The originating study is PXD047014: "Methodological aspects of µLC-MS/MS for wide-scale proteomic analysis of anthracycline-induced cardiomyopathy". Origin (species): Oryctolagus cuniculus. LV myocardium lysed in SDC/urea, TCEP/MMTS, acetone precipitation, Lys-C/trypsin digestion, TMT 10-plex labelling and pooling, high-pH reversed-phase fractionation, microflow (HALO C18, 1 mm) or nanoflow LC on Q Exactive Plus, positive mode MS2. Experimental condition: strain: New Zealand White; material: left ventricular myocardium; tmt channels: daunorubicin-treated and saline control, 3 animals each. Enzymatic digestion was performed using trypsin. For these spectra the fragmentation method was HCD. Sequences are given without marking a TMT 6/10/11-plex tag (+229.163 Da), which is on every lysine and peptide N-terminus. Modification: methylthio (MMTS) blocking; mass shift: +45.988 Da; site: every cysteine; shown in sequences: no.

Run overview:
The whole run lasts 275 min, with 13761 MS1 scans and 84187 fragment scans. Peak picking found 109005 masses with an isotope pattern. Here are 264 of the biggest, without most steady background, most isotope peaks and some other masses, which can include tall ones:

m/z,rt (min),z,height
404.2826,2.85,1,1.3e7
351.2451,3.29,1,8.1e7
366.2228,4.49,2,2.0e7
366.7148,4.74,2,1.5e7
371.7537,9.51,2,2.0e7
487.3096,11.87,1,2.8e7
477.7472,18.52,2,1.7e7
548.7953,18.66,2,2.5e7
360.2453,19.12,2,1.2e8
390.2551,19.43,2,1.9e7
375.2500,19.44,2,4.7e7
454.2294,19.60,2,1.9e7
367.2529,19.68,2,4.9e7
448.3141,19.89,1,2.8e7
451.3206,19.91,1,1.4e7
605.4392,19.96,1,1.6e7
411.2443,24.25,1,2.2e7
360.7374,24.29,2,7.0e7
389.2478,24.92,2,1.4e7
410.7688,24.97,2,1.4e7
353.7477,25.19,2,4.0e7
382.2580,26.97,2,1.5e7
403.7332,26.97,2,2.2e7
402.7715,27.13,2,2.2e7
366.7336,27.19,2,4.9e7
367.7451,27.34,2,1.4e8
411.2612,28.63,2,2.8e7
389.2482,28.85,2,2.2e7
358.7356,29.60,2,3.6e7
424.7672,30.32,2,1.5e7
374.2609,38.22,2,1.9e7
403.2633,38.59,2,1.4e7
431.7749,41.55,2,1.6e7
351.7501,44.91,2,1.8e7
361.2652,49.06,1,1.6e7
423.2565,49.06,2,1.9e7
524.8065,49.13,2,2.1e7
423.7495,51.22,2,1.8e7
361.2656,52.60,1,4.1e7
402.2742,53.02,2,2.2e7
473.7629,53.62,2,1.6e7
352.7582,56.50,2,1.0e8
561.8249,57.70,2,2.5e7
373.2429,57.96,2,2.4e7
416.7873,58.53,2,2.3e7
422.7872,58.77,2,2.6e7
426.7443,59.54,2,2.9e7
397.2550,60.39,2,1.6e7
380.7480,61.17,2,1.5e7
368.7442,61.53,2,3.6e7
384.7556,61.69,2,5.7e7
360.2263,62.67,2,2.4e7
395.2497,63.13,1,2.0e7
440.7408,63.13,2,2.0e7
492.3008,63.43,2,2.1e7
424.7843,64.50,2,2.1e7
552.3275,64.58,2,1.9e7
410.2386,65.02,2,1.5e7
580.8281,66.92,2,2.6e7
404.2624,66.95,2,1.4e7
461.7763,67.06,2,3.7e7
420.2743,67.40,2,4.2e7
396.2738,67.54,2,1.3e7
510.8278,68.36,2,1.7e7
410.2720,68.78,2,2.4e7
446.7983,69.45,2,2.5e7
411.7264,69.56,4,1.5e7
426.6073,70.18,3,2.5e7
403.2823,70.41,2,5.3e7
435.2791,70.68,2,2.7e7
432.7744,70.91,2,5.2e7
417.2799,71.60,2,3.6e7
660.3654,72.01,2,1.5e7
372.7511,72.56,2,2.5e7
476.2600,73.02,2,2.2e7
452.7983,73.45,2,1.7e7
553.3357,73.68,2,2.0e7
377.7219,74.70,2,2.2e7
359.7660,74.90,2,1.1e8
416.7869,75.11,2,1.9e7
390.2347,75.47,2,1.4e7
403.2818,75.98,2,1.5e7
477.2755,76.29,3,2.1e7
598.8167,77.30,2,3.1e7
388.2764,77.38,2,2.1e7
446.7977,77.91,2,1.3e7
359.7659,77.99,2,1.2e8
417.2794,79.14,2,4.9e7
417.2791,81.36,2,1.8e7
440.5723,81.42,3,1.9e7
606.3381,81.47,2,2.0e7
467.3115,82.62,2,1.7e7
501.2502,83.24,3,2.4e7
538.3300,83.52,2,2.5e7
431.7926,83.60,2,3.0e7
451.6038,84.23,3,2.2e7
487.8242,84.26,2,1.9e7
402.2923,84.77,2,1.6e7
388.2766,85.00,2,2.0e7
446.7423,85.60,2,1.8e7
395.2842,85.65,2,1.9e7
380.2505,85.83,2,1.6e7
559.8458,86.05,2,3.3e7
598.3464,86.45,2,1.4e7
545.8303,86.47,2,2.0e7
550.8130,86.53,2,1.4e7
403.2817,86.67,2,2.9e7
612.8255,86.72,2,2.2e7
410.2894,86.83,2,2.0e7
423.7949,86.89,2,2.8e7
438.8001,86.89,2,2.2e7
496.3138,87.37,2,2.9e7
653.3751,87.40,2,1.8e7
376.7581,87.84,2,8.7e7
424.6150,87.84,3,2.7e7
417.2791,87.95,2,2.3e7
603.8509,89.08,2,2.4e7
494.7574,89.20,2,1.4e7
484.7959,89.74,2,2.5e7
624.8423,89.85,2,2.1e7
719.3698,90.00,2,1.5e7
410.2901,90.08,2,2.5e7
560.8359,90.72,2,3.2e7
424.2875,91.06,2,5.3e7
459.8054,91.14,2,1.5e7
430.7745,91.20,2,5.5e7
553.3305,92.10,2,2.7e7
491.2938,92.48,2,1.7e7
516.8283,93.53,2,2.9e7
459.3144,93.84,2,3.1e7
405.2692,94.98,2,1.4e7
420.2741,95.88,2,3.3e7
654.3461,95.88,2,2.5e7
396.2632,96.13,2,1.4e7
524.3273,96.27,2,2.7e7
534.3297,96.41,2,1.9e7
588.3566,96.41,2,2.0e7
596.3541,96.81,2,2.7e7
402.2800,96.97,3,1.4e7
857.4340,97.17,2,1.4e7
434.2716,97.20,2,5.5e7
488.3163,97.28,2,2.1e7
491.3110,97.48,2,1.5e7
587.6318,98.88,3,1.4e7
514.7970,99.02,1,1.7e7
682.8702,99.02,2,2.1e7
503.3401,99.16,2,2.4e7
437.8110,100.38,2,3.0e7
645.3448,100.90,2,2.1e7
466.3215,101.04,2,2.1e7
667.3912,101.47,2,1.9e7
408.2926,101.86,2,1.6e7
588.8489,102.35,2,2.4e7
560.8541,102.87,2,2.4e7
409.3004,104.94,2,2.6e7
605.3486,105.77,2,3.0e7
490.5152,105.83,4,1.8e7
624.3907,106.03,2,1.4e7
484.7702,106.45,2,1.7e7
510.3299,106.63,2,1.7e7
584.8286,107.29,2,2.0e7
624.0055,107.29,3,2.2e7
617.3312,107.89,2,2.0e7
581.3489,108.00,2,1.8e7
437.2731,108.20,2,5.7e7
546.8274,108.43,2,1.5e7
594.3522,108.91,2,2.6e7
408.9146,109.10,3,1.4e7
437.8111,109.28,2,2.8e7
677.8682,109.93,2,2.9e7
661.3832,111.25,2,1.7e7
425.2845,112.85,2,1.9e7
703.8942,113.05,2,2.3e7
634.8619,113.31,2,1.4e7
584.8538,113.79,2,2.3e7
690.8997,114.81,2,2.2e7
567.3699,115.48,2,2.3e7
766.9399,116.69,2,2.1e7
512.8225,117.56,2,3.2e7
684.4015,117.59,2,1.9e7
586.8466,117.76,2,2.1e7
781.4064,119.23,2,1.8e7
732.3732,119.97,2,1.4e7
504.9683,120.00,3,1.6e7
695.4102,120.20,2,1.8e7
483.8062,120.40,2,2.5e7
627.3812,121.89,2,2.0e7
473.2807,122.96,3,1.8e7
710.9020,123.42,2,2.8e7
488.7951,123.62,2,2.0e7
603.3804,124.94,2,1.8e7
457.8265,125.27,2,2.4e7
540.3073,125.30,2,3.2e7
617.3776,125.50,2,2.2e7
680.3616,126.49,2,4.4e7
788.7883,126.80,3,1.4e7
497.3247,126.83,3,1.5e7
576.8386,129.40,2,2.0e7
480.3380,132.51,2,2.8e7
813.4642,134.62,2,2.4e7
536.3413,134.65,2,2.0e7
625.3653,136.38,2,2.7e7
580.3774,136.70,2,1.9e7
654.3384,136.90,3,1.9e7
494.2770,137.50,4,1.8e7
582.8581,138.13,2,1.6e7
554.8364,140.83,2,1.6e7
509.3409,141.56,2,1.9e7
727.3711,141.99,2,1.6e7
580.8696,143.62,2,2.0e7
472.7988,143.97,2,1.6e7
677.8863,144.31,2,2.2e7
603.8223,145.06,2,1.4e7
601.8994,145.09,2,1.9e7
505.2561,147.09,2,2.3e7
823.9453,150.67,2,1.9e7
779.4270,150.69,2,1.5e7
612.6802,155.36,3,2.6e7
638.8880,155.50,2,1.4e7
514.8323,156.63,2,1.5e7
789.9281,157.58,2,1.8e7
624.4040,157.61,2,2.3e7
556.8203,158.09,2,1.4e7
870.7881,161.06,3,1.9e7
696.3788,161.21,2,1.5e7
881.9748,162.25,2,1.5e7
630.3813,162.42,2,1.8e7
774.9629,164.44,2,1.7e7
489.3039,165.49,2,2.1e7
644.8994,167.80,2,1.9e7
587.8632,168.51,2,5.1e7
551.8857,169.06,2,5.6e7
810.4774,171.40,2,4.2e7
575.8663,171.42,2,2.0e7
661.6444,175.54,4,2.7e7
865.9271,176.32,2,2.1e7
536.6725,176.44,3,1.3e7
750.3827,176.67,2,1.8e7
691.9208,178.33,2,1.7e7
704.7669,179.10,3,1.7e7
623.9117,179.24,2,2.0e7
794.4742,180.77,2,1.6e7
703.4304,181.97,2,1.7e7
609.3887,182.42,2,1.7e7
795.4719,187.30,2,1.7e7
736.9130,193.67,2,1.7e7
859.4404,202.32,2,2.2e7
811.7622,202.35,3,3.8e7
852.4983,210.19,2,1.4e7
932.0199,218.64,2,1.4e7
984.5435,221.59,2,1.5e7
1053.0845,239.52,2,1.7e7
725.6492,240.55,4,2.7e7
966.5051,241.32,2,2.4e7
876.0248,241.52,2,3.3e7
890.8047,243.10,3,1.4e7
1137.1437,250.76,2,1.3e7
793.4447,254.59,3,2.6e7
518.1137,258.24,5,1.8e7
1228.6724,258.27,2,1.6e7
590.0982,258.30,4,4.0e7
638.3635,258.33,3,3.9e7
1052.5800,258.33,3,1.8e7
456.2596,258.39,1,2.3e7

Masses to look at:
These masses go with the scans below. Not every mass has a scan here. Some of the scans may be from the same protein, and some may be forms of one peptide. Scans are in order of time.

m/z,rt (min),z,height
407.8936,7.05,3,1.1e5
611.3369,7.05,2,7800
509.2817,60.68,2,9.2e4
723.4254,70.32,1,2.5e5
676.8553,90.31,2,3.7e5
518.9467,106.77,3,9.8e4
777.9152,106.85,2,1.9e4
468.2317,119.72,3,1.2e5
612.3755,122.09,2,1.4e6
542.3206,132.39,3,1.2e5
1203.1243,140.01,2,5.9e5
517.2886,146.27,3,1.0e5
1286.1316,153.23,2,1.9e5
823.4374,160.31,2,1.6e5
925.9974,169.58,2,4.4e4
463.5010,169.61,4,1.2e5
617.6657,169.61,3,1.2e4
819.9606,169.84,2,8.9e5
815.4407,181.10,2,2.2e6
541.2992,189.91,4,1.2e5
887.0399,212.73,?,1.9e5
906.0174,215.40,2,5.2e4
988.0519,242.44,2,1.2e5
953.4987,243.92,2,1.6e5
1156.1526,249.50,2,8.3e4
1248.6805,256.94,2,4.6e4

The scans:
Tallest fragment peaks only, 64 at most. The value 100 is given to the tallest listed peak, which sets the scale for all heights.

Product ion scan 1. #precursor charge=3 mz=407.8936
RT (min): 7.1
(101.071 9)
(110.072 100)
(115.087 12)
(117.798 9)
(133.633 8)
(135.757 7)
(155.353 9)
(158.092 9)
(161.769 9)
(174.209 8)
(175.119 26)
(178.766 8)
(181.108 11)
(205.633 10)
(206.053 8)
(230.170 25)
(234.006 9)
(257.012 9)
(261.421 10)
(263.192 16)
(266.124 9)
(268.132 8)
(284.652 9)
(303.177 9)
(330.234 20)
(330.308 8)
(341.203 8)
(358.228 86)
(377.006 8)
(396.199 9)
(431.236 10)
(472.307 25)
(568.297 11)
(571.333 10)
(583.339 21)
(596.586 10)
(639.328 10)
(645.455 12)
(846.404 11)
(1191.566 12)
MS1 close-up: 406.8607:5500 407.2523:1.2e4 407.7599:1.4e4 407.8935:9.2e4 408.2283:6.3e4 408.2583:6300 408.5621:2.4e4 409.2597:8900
Peak assignments:
175.12 y1+ +R
303.18 y2+ +Q
431.24 y3+ +Q
568.30 y4+ +H
284.65 y4++
639.33 y5+ +A
358.23 b1+ +Q
583.34 b3+ +PQ
158.09 y1-NH3+
330.23 a1+
266.12 HQ internal
101.07 Imm-Q
110.07 Imm-H
230.17 tag ion
Candidate: QPQAHQQR
Reliability: 99%

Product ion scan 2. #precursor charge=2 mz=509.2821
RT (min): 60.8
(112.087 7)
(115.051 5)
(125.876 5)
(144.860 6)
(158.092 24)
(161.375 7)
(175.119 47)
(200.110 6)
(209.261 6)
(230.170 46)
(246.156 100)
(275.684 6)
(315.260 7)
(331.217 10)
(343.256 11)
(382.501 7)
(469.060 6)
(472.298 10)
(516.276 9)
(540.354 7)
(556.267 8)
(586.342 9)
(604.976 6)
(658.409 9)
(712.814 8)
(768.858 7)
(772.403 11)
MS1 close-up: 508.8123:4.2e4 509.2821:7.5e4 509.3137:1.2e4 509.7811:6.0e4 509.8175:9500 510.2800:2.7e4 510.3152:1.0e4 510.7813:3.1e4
Peak assignments:
175.12 y1+ +R
246.16 y2+ +A
343.26 b1+ +L
472.30 b2+ +E
586.34 b3+ +N
772.40 b5+ +AD
158.09 y1-NH3+
315.26 a1+
112.09 Imm-R-NH3
230.17 tag ion
Candidate: LENADAR
Reliability: 75%

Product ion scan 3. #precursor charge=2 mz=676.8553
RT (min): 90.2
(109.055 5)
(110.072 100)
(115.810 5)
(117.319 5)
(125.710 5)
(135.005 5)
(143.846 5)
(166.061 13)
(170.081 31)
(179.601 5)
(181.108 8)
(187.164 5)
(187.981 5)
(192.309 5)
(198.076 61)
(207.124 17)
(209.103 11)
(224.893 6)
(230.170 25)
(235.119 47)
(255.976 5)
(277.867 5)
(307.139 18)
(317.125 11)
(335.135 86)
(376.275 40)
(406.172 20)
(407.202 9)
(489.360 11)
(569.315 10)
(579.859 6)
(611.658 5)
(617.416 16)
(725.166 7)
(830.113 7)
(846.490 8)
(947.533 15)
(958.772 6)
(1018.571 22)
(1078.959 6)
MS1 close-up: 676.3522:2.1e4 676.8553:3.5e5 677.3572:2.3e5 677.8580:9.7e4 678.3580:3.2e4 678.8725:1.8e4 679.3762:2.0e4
Peak assignments: no ion series assigned
Candidate: none found

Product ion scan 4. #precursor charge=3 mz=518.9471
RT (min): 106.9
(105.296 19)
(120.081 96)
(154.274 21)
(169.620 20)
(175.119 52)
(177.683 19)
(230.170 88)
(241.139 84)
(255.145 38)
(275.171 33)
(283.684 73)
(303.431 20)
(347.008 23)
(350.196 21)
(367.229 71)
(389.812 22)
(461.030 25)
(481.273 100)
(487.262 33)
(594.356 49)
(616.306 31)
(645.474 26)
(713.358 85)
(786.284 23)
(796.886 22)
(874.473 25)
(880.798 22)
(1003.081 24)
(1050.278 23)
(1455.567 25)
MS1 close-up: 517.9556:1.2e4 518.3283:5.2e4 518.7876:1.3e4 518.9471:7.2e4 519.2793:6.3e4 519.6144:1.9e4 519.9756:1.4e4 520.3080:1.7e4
Peak assignments:
175.12 y1+ +R
487.26 y4+ +TNP
616.31 y5+ +E
713.36 y6+ +P
367.23 b1+ +H
481.27 b2+ +N
241.14 b2++
594.36 b3+ +I
255.15 y2-NH3+
120.08 Imm-F
230.17 tag ion
Candidate: HNIFTPETNPR
Reliability: 99%

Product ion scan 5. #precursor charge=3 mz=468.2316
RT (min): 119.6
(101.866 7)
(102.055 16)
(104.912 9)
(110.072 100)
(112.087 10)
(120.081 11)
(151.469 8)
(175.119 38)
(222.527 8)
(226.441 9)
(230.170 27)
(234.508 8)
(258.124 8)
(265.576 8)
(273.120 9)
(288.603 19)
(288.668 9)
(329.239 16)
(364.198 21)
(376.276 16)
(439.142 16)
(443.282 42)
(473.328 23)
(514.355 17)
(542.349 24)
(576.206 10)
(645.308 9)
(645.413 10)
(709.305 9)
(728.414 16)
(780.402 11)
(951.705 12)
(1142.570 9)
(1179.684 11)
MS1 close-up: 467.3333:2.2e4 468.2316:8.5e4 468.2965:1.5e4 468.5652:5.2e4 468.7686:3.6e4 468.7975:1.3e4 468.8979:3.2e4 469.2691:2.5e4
Peak assignments:
175.12 y1+ +R
439.14 y3+ +CD
576.21 y4+ +H
288.60 y4++
329.24 b1+ +V
443.28 b2+ +N
542.35 b3+ +V
728.41 b5+ +EG
273.12 y2-NH3+
514.36 a3+
102.06 Imm-E
110.07 Imm-H
112.09 Imm-R-NH3
230.17 tag ion
Candidate: VNVEGVHCDR
Reliability: 99%

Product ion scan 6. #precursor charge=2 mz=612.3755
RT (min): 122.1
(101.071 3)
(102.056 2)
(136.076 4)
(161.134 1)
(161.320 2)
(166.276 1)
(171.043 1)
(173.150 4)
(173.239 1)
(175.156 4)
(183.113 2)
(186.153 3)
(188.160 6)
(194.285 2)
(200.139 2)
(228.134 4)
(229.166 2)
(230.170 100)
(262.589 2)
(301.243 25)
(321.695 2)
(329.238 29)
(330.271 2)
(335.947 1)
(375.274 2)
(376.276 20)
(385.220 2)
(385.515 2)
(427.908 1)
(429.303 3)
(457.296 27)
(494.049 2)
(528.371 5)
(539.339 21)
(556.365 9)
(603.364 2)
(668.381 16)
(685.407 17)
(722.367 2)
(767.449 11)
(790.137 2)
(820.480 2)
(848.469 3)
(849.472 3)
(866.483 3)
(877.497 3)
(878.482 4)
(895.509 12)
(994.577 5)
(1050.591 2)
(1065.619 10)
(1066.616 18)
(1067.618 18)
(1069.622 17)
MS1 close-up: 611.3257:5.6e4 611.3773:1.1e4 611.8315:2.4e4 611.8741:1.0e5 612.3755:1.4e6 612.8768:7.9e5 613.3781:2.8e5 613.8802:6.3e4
Peak assignments:
376.28 y1+ +K
539.34 y2+ +Y
767.45 y4+ +DL
895.51 y6+ +AG
329.24 b1+ +V
457.30 b3+ +AG
685.41 b5+ +DL
848.47 b6+ +Y
877.50 y6-H2O+
878.48 y6-NH3+
301.24 a1+
429.30 a3+
820.48 a6+
603.36 precursor-H2O++
136.08 Imm-Y
230.17 tag ion
849.47 b6+ 13C
Candidate: VAGDLYK
Reliability: 75%

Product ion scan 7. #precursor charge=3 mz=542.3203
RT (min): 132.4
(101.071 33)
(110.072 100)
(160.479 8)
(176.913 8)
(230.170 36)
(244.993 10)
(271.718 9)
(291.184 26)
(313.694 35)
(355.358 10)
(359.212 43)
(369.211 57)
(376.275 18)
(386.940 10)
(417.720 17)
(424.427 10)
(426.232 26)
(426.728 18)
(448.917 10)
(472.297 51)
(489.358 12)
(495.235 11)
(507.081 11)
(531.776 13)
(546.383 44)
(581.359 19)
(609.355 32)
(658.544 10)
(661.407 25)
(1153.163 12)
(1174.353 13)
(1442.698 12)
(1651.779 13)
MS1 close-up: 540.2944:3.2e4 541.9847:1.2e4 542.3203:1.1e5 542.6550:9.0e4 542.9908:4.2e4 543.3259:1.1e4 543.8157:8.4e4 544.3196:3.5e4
Peak assignments:
376.28 y1+ +K
489.36 y2+ +L
546.38 y3+ +G
661.41 y4+ +D
359.21 b1+ +E
472.30 b2+ +L
609.36 b3+ +H
369.21 b4++ +Q
426.23 b5++ +N
417.72 b5-NH3++
531.78 b7-NH3++
581.36 a3+
101.07 Imm-Q
110.07 Imm-H
230.17 tag ion
Candidate: ELHQNLDGLK
Reliability: 99%

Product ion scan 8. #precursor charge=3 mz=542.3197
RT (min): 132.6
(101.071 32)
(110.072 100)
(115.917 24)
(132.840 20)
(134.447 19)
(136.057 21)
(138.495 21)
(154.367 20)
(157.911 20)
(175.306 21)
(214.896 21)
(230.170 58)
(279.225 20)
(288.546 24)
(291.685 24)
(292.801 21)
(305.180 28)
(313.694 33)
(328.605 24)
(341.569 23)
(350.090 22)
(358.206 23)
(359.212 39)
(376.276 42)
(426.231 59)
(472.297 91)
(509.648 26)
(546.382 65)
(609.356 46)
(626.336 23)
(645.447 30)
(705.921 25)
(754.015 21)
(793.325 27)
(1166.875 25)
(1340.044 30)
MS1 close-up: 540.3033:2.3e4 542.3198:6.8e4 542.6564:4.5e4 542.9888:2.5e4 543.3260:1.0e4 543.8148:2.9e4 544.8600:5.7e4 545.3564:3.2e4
The same precursor as scan 7 and at about the same time. Shared peaks include scan 7's b1+, b2+, b3+, b5++, y1+ and y3+.
Peak assignments:
376.28 y1+ +K
546.38 y3+ +GL
359.21 b1+ +E
472.30 b2+ +L
609.36 b3+ +H
305.18 b3++
426.23 b5++ +QN
101.07 Imm-Q
110.07 Imm-H
230.17 tag ion
Candidate: ELHQNLDGLK
Reliability: 99%

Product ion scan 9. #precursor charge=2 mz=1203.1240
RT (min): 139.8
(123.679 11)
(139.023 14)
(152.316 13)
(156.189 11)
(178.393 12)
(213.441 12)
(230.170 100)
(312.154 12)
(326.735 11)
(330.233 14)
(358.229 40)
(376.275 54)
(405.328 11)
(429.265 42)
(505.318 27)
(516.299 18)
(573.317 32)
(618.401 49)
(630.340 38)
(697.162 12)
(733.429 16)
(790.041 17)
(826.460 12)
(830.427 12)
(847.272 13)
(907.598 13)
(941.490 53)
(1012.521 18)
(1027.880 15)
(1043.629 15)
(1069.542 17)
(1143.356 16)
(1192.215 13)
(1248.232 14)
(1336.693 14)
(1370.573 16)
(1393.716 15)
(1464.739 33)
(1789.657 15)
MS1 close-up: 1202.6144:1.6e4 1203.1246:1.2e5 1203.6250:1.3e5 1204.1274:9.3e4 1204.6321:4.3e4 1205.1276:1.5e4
Peak assignments:
376.28 y1+ +K
505.32 y2+ +E
618.40 y3+ +L
733.43 y4+ +D
1336.69 y9+
1393.72 y10+ +G
1464.74 y11+ +A
358.23 b1+ +Q
429.27 b2+ +A
516.30 b3+ +S
573.32 b4+ +G
630.34 b5+ +G
826.46 b7+ +PV
941.49 b8+ +D
1012.52 b9+ +A
1069.54 b10+ +G
330.23 a1+
312.15 PVD internal
230.17 tag ion
Candidate: QASGGPVDAGPSYQQDLEK
Reliability: 99%

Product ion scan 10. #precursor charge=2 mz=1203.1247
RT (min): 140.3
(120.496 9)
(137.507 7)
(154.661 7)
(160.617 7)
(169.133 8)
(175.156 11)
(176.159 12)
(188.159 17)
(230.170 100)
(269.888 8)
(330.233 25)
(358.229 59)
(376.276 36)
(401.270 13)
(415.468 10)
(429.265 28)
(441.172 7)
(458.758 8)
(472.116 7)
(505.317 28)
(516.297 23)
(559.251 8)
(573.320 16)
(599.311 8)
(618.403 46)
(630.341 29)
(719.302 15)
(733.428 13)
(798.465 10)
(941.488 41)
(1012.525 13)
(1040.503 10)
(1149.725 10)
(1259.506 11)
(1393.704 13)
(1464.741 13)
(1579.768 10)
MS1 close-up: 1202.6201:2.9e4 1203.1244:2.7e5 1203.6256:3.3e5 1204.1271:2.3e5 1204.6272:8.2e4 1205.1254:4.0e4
The same precursor as scan 9 and at about the same time. Recurring here: scan 9's b8+, b9+, y1+, y2+, y3+, y4+, y10+ and y11+.
Peak assignments:
376.28 y1+ +K
505.32 y2+ +E
618.40 y3+ +L
733.43 y4+ +D
1393.70 y10+
1464.74 y11+ +A
1579.77 y12+ +D
358.23 b1+ +Q
429.27 b2+ +A
516.30 b3+ +S
573.32 b4+ +G
630.34 b5+ +G
941.49 b8+ +PVD
1012.53 b9+ +A
330.23 a1+
401.27 a2+
719.30 PSYQQD internal
230.17 tag ion
Candidate: QASGGPVDAGPSYQQDLEK
Reliability: 99%

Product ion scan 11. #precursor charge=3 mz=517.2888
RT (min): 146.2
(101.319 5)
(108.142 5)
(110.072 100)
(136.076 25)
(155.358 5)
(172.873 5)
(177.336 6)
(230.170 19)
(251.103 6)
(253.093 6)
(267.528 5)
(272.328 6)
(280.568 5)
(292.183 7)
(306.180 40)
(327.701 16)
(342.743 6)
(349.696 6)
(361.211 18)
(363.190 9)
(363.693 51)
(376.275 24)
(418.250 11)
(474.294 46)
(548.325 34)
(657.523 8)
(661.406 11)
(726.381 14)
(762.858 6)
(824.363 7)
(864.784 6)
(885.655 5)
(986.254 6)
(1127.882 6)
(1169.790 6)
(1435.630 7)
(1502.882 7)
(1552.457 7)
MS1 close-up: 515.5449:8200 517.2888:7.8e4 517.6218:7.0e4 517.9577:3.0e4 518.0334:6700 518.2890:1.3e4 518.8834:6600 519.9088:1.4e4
Peak assignments:
376.28 y1+ +K
548.33 y3+ +GD
661.41 y4+ +I
361.21 b1+ +M
474.29 b2+ +L
306.18 b3++ +H
726.38 b4+ +D
363.69 b4++
253.09 HD internal
110.07 Imm-H
136.08 Imm-Y
230.17 tag ion
Candidate: MLHDYIGDK
Reliability: 99%

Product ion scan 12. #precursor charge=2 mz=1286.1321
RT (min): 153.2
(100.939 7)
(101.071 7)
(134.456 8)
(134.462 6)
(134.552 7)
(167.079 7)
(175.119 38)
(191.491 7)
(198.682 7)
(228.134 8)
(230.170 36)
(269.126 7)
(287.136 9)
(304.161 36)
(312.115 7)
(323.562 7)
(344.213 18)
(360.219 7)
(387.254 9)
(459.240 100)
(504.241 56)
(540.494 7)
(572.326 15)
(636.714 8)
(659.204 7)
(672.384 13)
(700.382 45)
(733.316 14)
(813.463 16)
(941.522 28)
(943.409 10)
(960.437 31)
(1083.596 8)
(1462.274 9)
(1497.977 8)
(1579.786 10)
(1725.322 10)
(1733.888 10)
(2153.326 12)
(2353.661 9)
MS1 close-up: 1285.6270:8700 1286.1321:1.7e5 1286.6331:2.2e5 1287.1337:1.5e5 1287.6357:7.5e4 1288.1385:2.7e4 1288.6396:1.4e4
Peak assignments:
175.12 y1+ +R
304.16 y2+ +E
504.24 y4+ +AE
733.32 y6+ +ND
960.44 y8+ +NL
344.21 b1+ +N
459.24 b2+ +D
572.33 b3+ +L
700.38 b4+ +Q
813.46 b5+ +L
941.52 b6+ +Q
287.14 y2-NH3+
943.41 y8-NH3+
672.38 a4+
228.13 QV internal
101.07 Imm-Q
230.17 tag ion
Candidate: NDLQLQVQAEQDNLNDAEER
Reliability: 99%

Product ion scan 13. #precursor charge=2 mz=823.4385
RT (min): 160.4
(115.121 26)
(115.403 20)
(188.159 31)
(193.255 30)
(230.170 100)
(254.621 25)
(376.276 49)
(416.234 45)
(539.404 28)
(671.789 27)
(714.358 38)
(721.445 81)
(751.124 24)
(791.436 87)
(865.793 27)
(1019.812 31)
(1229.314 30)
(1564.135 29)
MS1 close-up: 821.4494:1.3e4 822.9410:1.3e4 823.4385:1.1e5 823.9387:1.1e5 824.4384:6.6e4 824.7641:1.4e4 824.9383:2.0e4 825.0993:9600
Peak assignments:
376.28 y1+ +K
721.45 y4+ +PTF
416.23 b2+ +AD
714.36 b5-CH4SO+
791.44 precursor-CH4SO++
230.17 tag ion
Candidate: ADM[Oxidation]NTFPTFK
Reliability: 90%

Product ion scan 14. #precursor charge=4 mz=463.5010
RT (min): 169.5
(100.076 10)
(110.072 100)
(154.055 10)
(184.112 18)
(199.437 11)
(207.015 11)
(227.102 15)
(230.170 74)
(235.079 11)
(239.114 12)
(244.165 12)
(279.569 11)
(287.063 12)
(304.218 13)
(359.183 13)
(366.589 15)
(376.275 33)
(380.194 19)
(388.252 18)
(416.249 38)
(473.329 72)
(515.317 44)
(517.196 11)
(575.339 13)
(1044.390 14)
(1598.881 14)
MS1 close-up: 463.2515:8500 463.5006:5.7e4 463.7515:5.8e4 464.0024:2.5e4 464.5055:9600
Peak assignments:
376.28 y1+ +K
473.33 y2+ +P
380.19 y4++ +HC
416.25 b1+ +W
515.32 b2+ +V
388.25 a1+
227.10 PE internal
239.11 TH internal
287.06 HC internal
110.07 Imm-H
230.17 tag ion
Candidate: WVPEITHHCPK
Reliability: 99%

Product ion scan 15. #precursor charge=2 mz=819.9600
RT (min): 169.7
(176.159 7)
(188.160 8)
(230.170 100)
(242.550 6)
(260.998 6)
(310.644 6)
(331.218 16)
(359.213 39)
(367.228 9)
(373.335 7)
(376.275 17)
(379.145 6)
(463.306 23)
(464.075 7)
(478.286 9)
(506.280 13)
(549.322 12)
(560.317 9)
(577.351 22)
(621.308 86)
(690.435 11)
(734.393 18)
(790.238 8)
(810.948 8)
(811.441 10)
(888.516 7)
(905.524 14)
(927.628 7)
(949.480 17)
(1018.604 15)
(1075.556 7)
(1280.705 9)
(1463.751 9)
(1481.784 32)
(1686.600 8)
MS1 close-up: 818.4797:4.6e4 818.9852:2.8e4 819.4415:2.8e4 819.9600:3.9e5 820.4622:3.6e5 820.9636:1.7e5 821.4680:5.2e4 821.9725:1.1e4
Peak assignments:
376.28 y1+ +K
463.31 y2+ +S
577.35 y3+ +N
690.44 y4+ +L
905.52 y6+ +SQ
1018.60 y7+ +I
1280.71 y9+ +FD
359.21 b1+ +E
506.28 b2+ +F
621.31 b3+ +D
734.39 b4+ +I
949.48 b6+ +SQ
560.32 y3-NH3+
331.22 a1+
478.29 a2+
810.95 precursor-H2O++
811.44 precursor-NH3++
230.17 tag ion
Candidate: EFDISQLNSK
Reliability: 99%

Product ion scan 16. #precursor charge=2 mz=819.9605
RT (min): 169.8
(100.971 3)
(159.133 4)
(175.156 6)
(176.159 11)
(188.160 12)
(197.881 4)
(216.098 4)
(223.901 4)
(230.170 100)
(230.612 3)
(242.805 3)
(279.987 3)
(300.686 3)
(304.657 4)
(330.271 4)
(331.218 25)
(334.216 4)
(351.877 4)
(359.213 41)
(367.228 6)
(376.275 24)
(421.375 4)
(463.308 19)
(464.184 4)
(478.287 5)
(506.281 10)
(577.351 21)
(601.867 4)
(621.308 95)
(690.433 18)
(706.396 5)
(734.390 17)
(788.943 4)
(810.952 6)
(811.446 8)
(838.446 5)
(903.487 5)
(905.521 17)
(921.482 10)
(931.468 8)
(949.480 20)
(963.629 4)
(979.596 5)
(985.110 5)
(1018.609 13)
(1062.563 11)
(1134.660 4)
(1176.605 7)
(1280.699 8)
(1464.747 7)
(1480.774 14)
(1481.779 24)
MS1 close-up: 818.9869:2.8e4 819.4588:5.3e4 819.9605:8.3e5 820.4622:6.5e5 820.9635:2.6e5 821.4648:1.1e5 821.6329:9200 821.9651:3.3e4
Same precursor as scan 15 and at about the same time. The peaks in common include scan 15's b6+, y1+, y2+, y3+, y4+, y6+, y7+ and y9+.
Peak assignments:
376.28 y1+ +K
463.31 y2+ +S
577.35 y3+ +N
690.43 y4+ +L
905.52 y6+ +SQ
1018.61 y7+ +I
1280.70 y9+ +FD
359.21 b1+ +E
506.28 b2+ +F
621.31 b3+ +D
734.39 b4+ +I
949.48 b6+ +SQ
1062.56 b7+ +L
1176.61 b8+ +N
931.47 b6-H2O+
331.22 a1+
478.29 a2+
706.40 a4+
921.48 a6+
810.95 precursor-H2O++
811.45 precursor-NH3++
216.10 SQ internal
230.17 tag ion
Candidate: EFDISQLNSK
Reliability: 99%

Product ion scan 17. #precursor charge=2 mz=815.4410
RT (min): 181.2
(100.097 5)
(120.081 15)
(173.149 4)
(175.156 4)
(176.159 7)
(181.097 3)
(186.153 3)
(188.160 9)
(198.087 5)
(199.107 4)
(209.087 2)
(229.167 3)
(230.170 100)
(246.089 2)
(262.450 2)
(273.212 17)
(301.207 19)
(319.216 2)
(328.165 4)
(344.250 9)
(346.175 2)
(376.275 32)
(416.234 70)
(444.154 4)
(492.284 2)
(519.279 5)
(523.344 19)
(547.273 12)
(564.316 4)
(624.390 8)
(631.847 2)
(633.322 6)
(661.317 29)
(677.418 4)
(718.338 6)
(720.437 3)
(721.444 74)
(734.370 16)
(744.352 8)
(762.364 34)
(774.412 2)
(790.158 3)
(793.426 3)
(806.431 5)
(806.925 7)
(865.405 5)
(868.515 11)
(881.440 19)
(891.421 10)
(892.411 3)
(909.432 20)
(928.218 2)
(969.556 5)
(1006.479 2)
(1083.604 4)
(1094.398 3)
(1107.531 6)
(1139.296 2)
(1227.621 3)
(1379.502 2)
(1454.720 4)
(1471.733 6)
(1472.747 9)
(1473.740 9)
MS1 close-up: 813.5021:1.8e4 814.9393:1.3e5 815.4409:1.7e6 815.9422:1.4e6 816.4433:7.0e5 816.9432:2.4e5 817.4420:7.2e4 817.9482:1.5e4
Compared with scan 13, the neutral mass is about 15.99 Da lighter. The peaks in common include that scan's b2+, y1+ and y4+.
Peak assignments:
376.28 y1+ +K
523.34 y2+ +F
624.39 y3+ +T
721.44 y4+ +P
868.52 y5+ +F
969.56 y6+ +T
1083.60 y7+ +N
301.21 b1+ +A
416.23 b2+ +D
547.27 b3+ +M
661.32 b4+ +N
762.36 b5+ +T
909.43 b6+ +F
1006.48 b7+ +P
1107.53 b8+ +T
744.35 b5-H2O+
891.42 b6-H2O+
892.41 b6-NH3+
273.21 a1+
519.28 a3+
633.32 a4+
734.37 a5+
881.44 a6+
806.43 precursor-H2O++
806.93 precursor-NH3++
181.10 PT-H2O internal
199.11 PT internal
246.09 MN internal
328.17 TFP-H2O internal
346.18 TFP internal
120.08 Imm-F
230.17 tag ion
Candidate: ADMNTFPTFK
Reliability: 99%

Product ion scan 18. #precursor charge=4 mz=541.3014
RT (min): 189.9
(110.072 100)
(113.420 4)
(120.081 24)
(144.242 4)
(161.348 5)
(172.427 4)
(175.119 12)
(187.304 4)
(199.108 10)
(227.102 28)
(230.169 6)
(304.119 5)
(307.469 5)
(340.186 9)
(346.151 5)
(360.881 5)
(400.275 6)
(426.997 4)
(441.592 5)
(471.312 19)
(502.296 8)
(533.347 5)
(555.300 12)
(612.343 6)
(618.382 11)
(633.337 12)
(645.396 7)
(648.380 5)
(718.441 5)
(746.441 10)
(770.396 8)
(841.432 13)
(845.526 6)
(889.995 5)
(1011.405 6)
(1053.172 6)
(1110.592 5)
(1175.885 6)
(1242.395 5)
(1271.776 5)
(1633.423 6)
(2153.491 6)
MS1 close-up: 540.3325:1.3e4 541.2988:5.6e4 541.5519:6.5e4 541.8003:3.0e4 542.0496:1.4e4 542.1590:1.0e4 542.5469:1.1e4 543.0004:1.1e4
Peak assignments:
175.12 y1+ +R
502.30 y4+ +DLV
633.34 y5+ +M
770.40 y6+ +H
841.43 y7+ +A
400.28 b2+ +GI
471.31 b3+ +A
618.38 b4+ +F
746.44 b5+ +Q
555.30 b8++ +HPE
718.44 a5+
199.11 PE-CO internal
227.10 PE internal
340.19 PEI internal
110.07 Imm-H
120.08 Imm-F
230.17 tag ion
Candidate: GIAFQHPEIVAHMDLVR
Reliability: 99%

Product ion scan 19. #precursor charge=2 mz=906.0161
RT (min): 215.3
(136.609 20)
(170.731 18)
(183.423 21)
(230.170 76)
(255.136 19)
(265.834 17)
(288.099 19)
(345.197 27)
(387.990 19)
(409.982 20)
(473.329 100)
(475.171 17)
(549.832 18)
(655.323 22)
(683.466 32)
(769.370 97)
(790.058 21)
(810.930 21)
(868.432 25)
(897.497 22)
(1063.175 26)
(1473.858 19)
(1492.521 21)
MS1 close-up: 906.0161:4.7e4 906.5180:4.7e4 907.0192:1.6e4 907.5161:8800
Peak assignments:
473.33 y2+ +PK
683.47 y4+ +PL
345.20 b1+ +D
655.32 b3+ +YF
769.37 b4+ +N
868.43 b5+ +V
897.50 precursor-NH3++
230.17 tag ion
Candidate: DYFNVPYPLPK
Reliability: 99%

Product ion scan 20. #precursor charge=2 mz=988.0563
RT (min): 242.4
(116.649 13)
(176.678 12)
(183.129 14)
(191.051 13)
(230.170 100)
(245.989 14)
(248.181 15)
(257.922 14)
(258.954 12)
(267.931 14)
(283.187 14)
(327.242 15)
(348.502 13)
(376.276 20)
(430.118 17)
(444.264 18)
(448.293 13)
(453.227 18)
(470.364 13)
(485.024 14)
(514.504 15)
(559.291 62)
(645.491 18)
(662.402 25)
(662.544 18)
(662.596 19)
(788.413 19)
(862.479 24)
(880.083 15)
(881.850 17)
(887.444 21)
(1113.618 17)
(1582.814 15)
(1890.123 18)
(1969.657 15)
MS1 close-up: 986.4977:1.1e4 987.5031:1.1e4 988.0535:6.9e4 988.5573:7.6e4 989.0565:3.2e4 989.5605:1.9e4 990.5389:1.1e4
Peak assignments:
376.28 y1+ +K
662.40 y4+ +ATN
862.48 y6+ +AE
444.26 b2+ +VD
559.29 b3+ +D
887.44 b6+ +AWA
1113.62 b8+ +LL
230.17 tag ion
Candidate: VDDAWALLAEATNK
Reliability: 90%

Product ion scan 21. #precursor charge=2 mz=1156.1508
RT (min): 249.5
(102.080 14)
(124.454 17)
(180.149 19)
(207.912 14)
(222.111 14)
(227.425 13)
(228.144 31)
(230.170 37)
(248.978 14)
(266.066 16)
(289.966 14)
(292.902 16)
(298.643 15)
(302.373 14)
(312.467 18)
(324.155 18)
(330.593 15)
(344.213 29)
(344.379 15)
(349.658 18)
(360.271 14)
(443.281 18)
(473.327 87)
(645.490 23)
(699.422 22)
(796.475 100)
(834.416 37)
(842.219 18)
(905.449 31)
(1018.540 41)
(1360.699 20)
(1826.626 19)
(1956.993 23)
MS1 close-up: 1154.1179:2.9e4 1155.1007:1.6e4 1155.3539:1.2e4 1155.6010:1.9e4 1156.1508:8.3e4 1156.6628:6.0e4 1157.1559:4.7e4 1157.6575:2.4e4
Peak assignments:
473.33 y2+ +PK
699.42 y4+ +PE
796.48 y5+ +P
344.21 b1+ +N
443.28 b2+ +V
834.42 b5+ +FDE
905.45 b6+ +A
1018.54 b7+ +I
324.16 EPP internal
230.17 tag ion
Candidate: NVFDEAILAALEPPEPK
Reliability: 99%

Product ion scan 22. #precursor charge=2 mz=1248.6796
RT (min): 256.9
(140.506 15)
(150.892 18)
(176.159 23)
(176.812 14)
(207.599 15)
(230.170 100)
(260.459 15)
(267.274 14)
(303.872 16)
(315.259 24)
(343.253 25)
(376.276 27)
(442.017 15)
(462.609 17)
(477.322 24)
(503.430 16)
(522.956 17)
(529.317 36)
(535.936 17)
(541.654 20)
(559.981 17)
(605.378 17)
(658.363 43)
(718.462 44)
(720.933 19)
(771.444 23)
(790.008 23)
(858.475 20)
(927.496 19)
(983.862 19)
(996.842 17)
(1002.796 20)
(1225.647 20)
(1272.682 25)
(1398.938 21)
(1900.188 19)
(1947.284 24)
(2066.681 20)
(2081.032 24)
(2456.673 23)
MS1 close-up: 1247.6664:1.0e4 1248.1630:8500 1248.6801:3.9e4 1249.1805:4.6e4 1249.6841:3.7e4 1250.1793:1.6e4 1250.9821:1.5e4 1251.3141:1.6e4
Peak assignments:
376.28 y1+ +K
477.32 y2+ +T
605.38 y3+ +Q
718.46 y4+ +I
343.25 b1+ +L
529.32 b3+ +AD
658.36 b4+ +E
771.44 b5+ +I
858.48 b6+ +S
1272.68 b10+
927.50 b7-H2O+
315.26 a1+
230.17 tag ion
Candidate: LADEISSVIDYVEDIQTK
Reliability: 99%

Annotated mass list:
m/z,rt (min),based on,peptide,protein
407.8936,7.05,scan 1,QPQAHQQR,LAMA2
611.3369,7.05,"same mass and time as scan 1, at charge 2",QPQAHQQR,LAMA2
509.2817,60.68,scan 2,LENADAR (uncertain),"LAMA2, if the peptide is right"
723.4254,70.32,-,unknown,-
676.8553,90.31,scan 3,unknown,-
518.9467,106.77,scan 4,HNIFTPETNPR,PLG
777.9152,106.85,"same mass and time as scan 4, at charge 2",HNIFTPETNPR,PLG
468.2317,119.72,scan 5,VNVEGVHCDR,LAMA2
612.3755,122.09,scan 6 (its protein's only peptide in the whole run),VAGDLYK (uncertain),"KTN1, if the peptide is right (rests on one peptide)"
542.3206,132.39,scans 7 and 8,ELHQNLDGLK,LAMA2
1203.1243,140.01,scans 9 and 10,QASGGPVDAGPSYQQDLEK,ATP5PF
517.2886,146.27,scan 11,MLHDYIGDK,NPEPPS
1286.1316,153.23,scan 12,NDLQLQVQAEQDNLNDAEER,MYH6
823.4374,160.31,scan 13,ADM[Oxidation]NTFPTFK,ATP5PF
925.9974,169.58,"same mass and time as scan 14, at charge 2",WVPEITHHCPK,Cell division control protein 42 homolog (G1U978)
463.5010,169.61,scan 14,WVPEITHHCPK,Cell division control protein 42 homolog (G1U978)
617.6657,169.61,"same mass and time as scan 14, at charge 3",WVPEITHHCPK,Cell division control protein 42 homolog (G1U978)
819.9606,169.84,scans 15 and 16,EFDISQLNSK,MYH6
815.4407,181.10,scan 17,ADMNTFPTFK,ATP5PF
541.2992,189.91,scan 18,GIAFQHPEIVAHMDLVR,LAMA2
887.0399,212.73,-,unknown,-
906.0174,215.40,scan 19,DYFNVPYPLPK,NPEPPS
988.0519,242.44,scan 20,VDDAWALLAEATNK,LAMA2
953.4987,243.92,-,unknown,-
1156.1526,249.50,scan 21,NVFDEAILAALEPPEPK,Cell division control protein 42 homolog (G1U978)
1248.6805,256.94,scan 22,LADEISSVIDYVEDIQTK,LAMA2

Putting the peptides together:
- Scans 1, 5, 7, 8, 18, 20 and 22: 6 peptides of Laminin subunit alpha-2 (LAMA2, G1SX80). These scans cover residues 34-41, 1142-1151, 1213-1229, 1787-1800, 1849-1866 and 2061-2070 of its 3126 residues. Scan 2 may belong here too.
- Scans 9, 10, 13 and 17: 2 peptides of ATP synthase peripheral stalk subunit F6, mitochondrial (ATP5PF, A0A5F9DRC7). These scans cover residues 55-73 and 85-94 of its 119 residues.
- Scans 11 and 19: 2 peptides of Aminopeptidase (NPEPPS, G1U2R2). These scans cover residues 296-306 and 449-457 of its 921 residues.
- Scans 12, 15 and 16: 2 peptides of Myosin-6 (MYH6, P04460). These scans cover residues 82-101 and 281-290 of its 465 residues.
- Scans 14 and 21: 2 peptides of Cell division control protein 42 homolog (G1U978). These scans cover residues 97-107 and 167-183 of its 222 residues.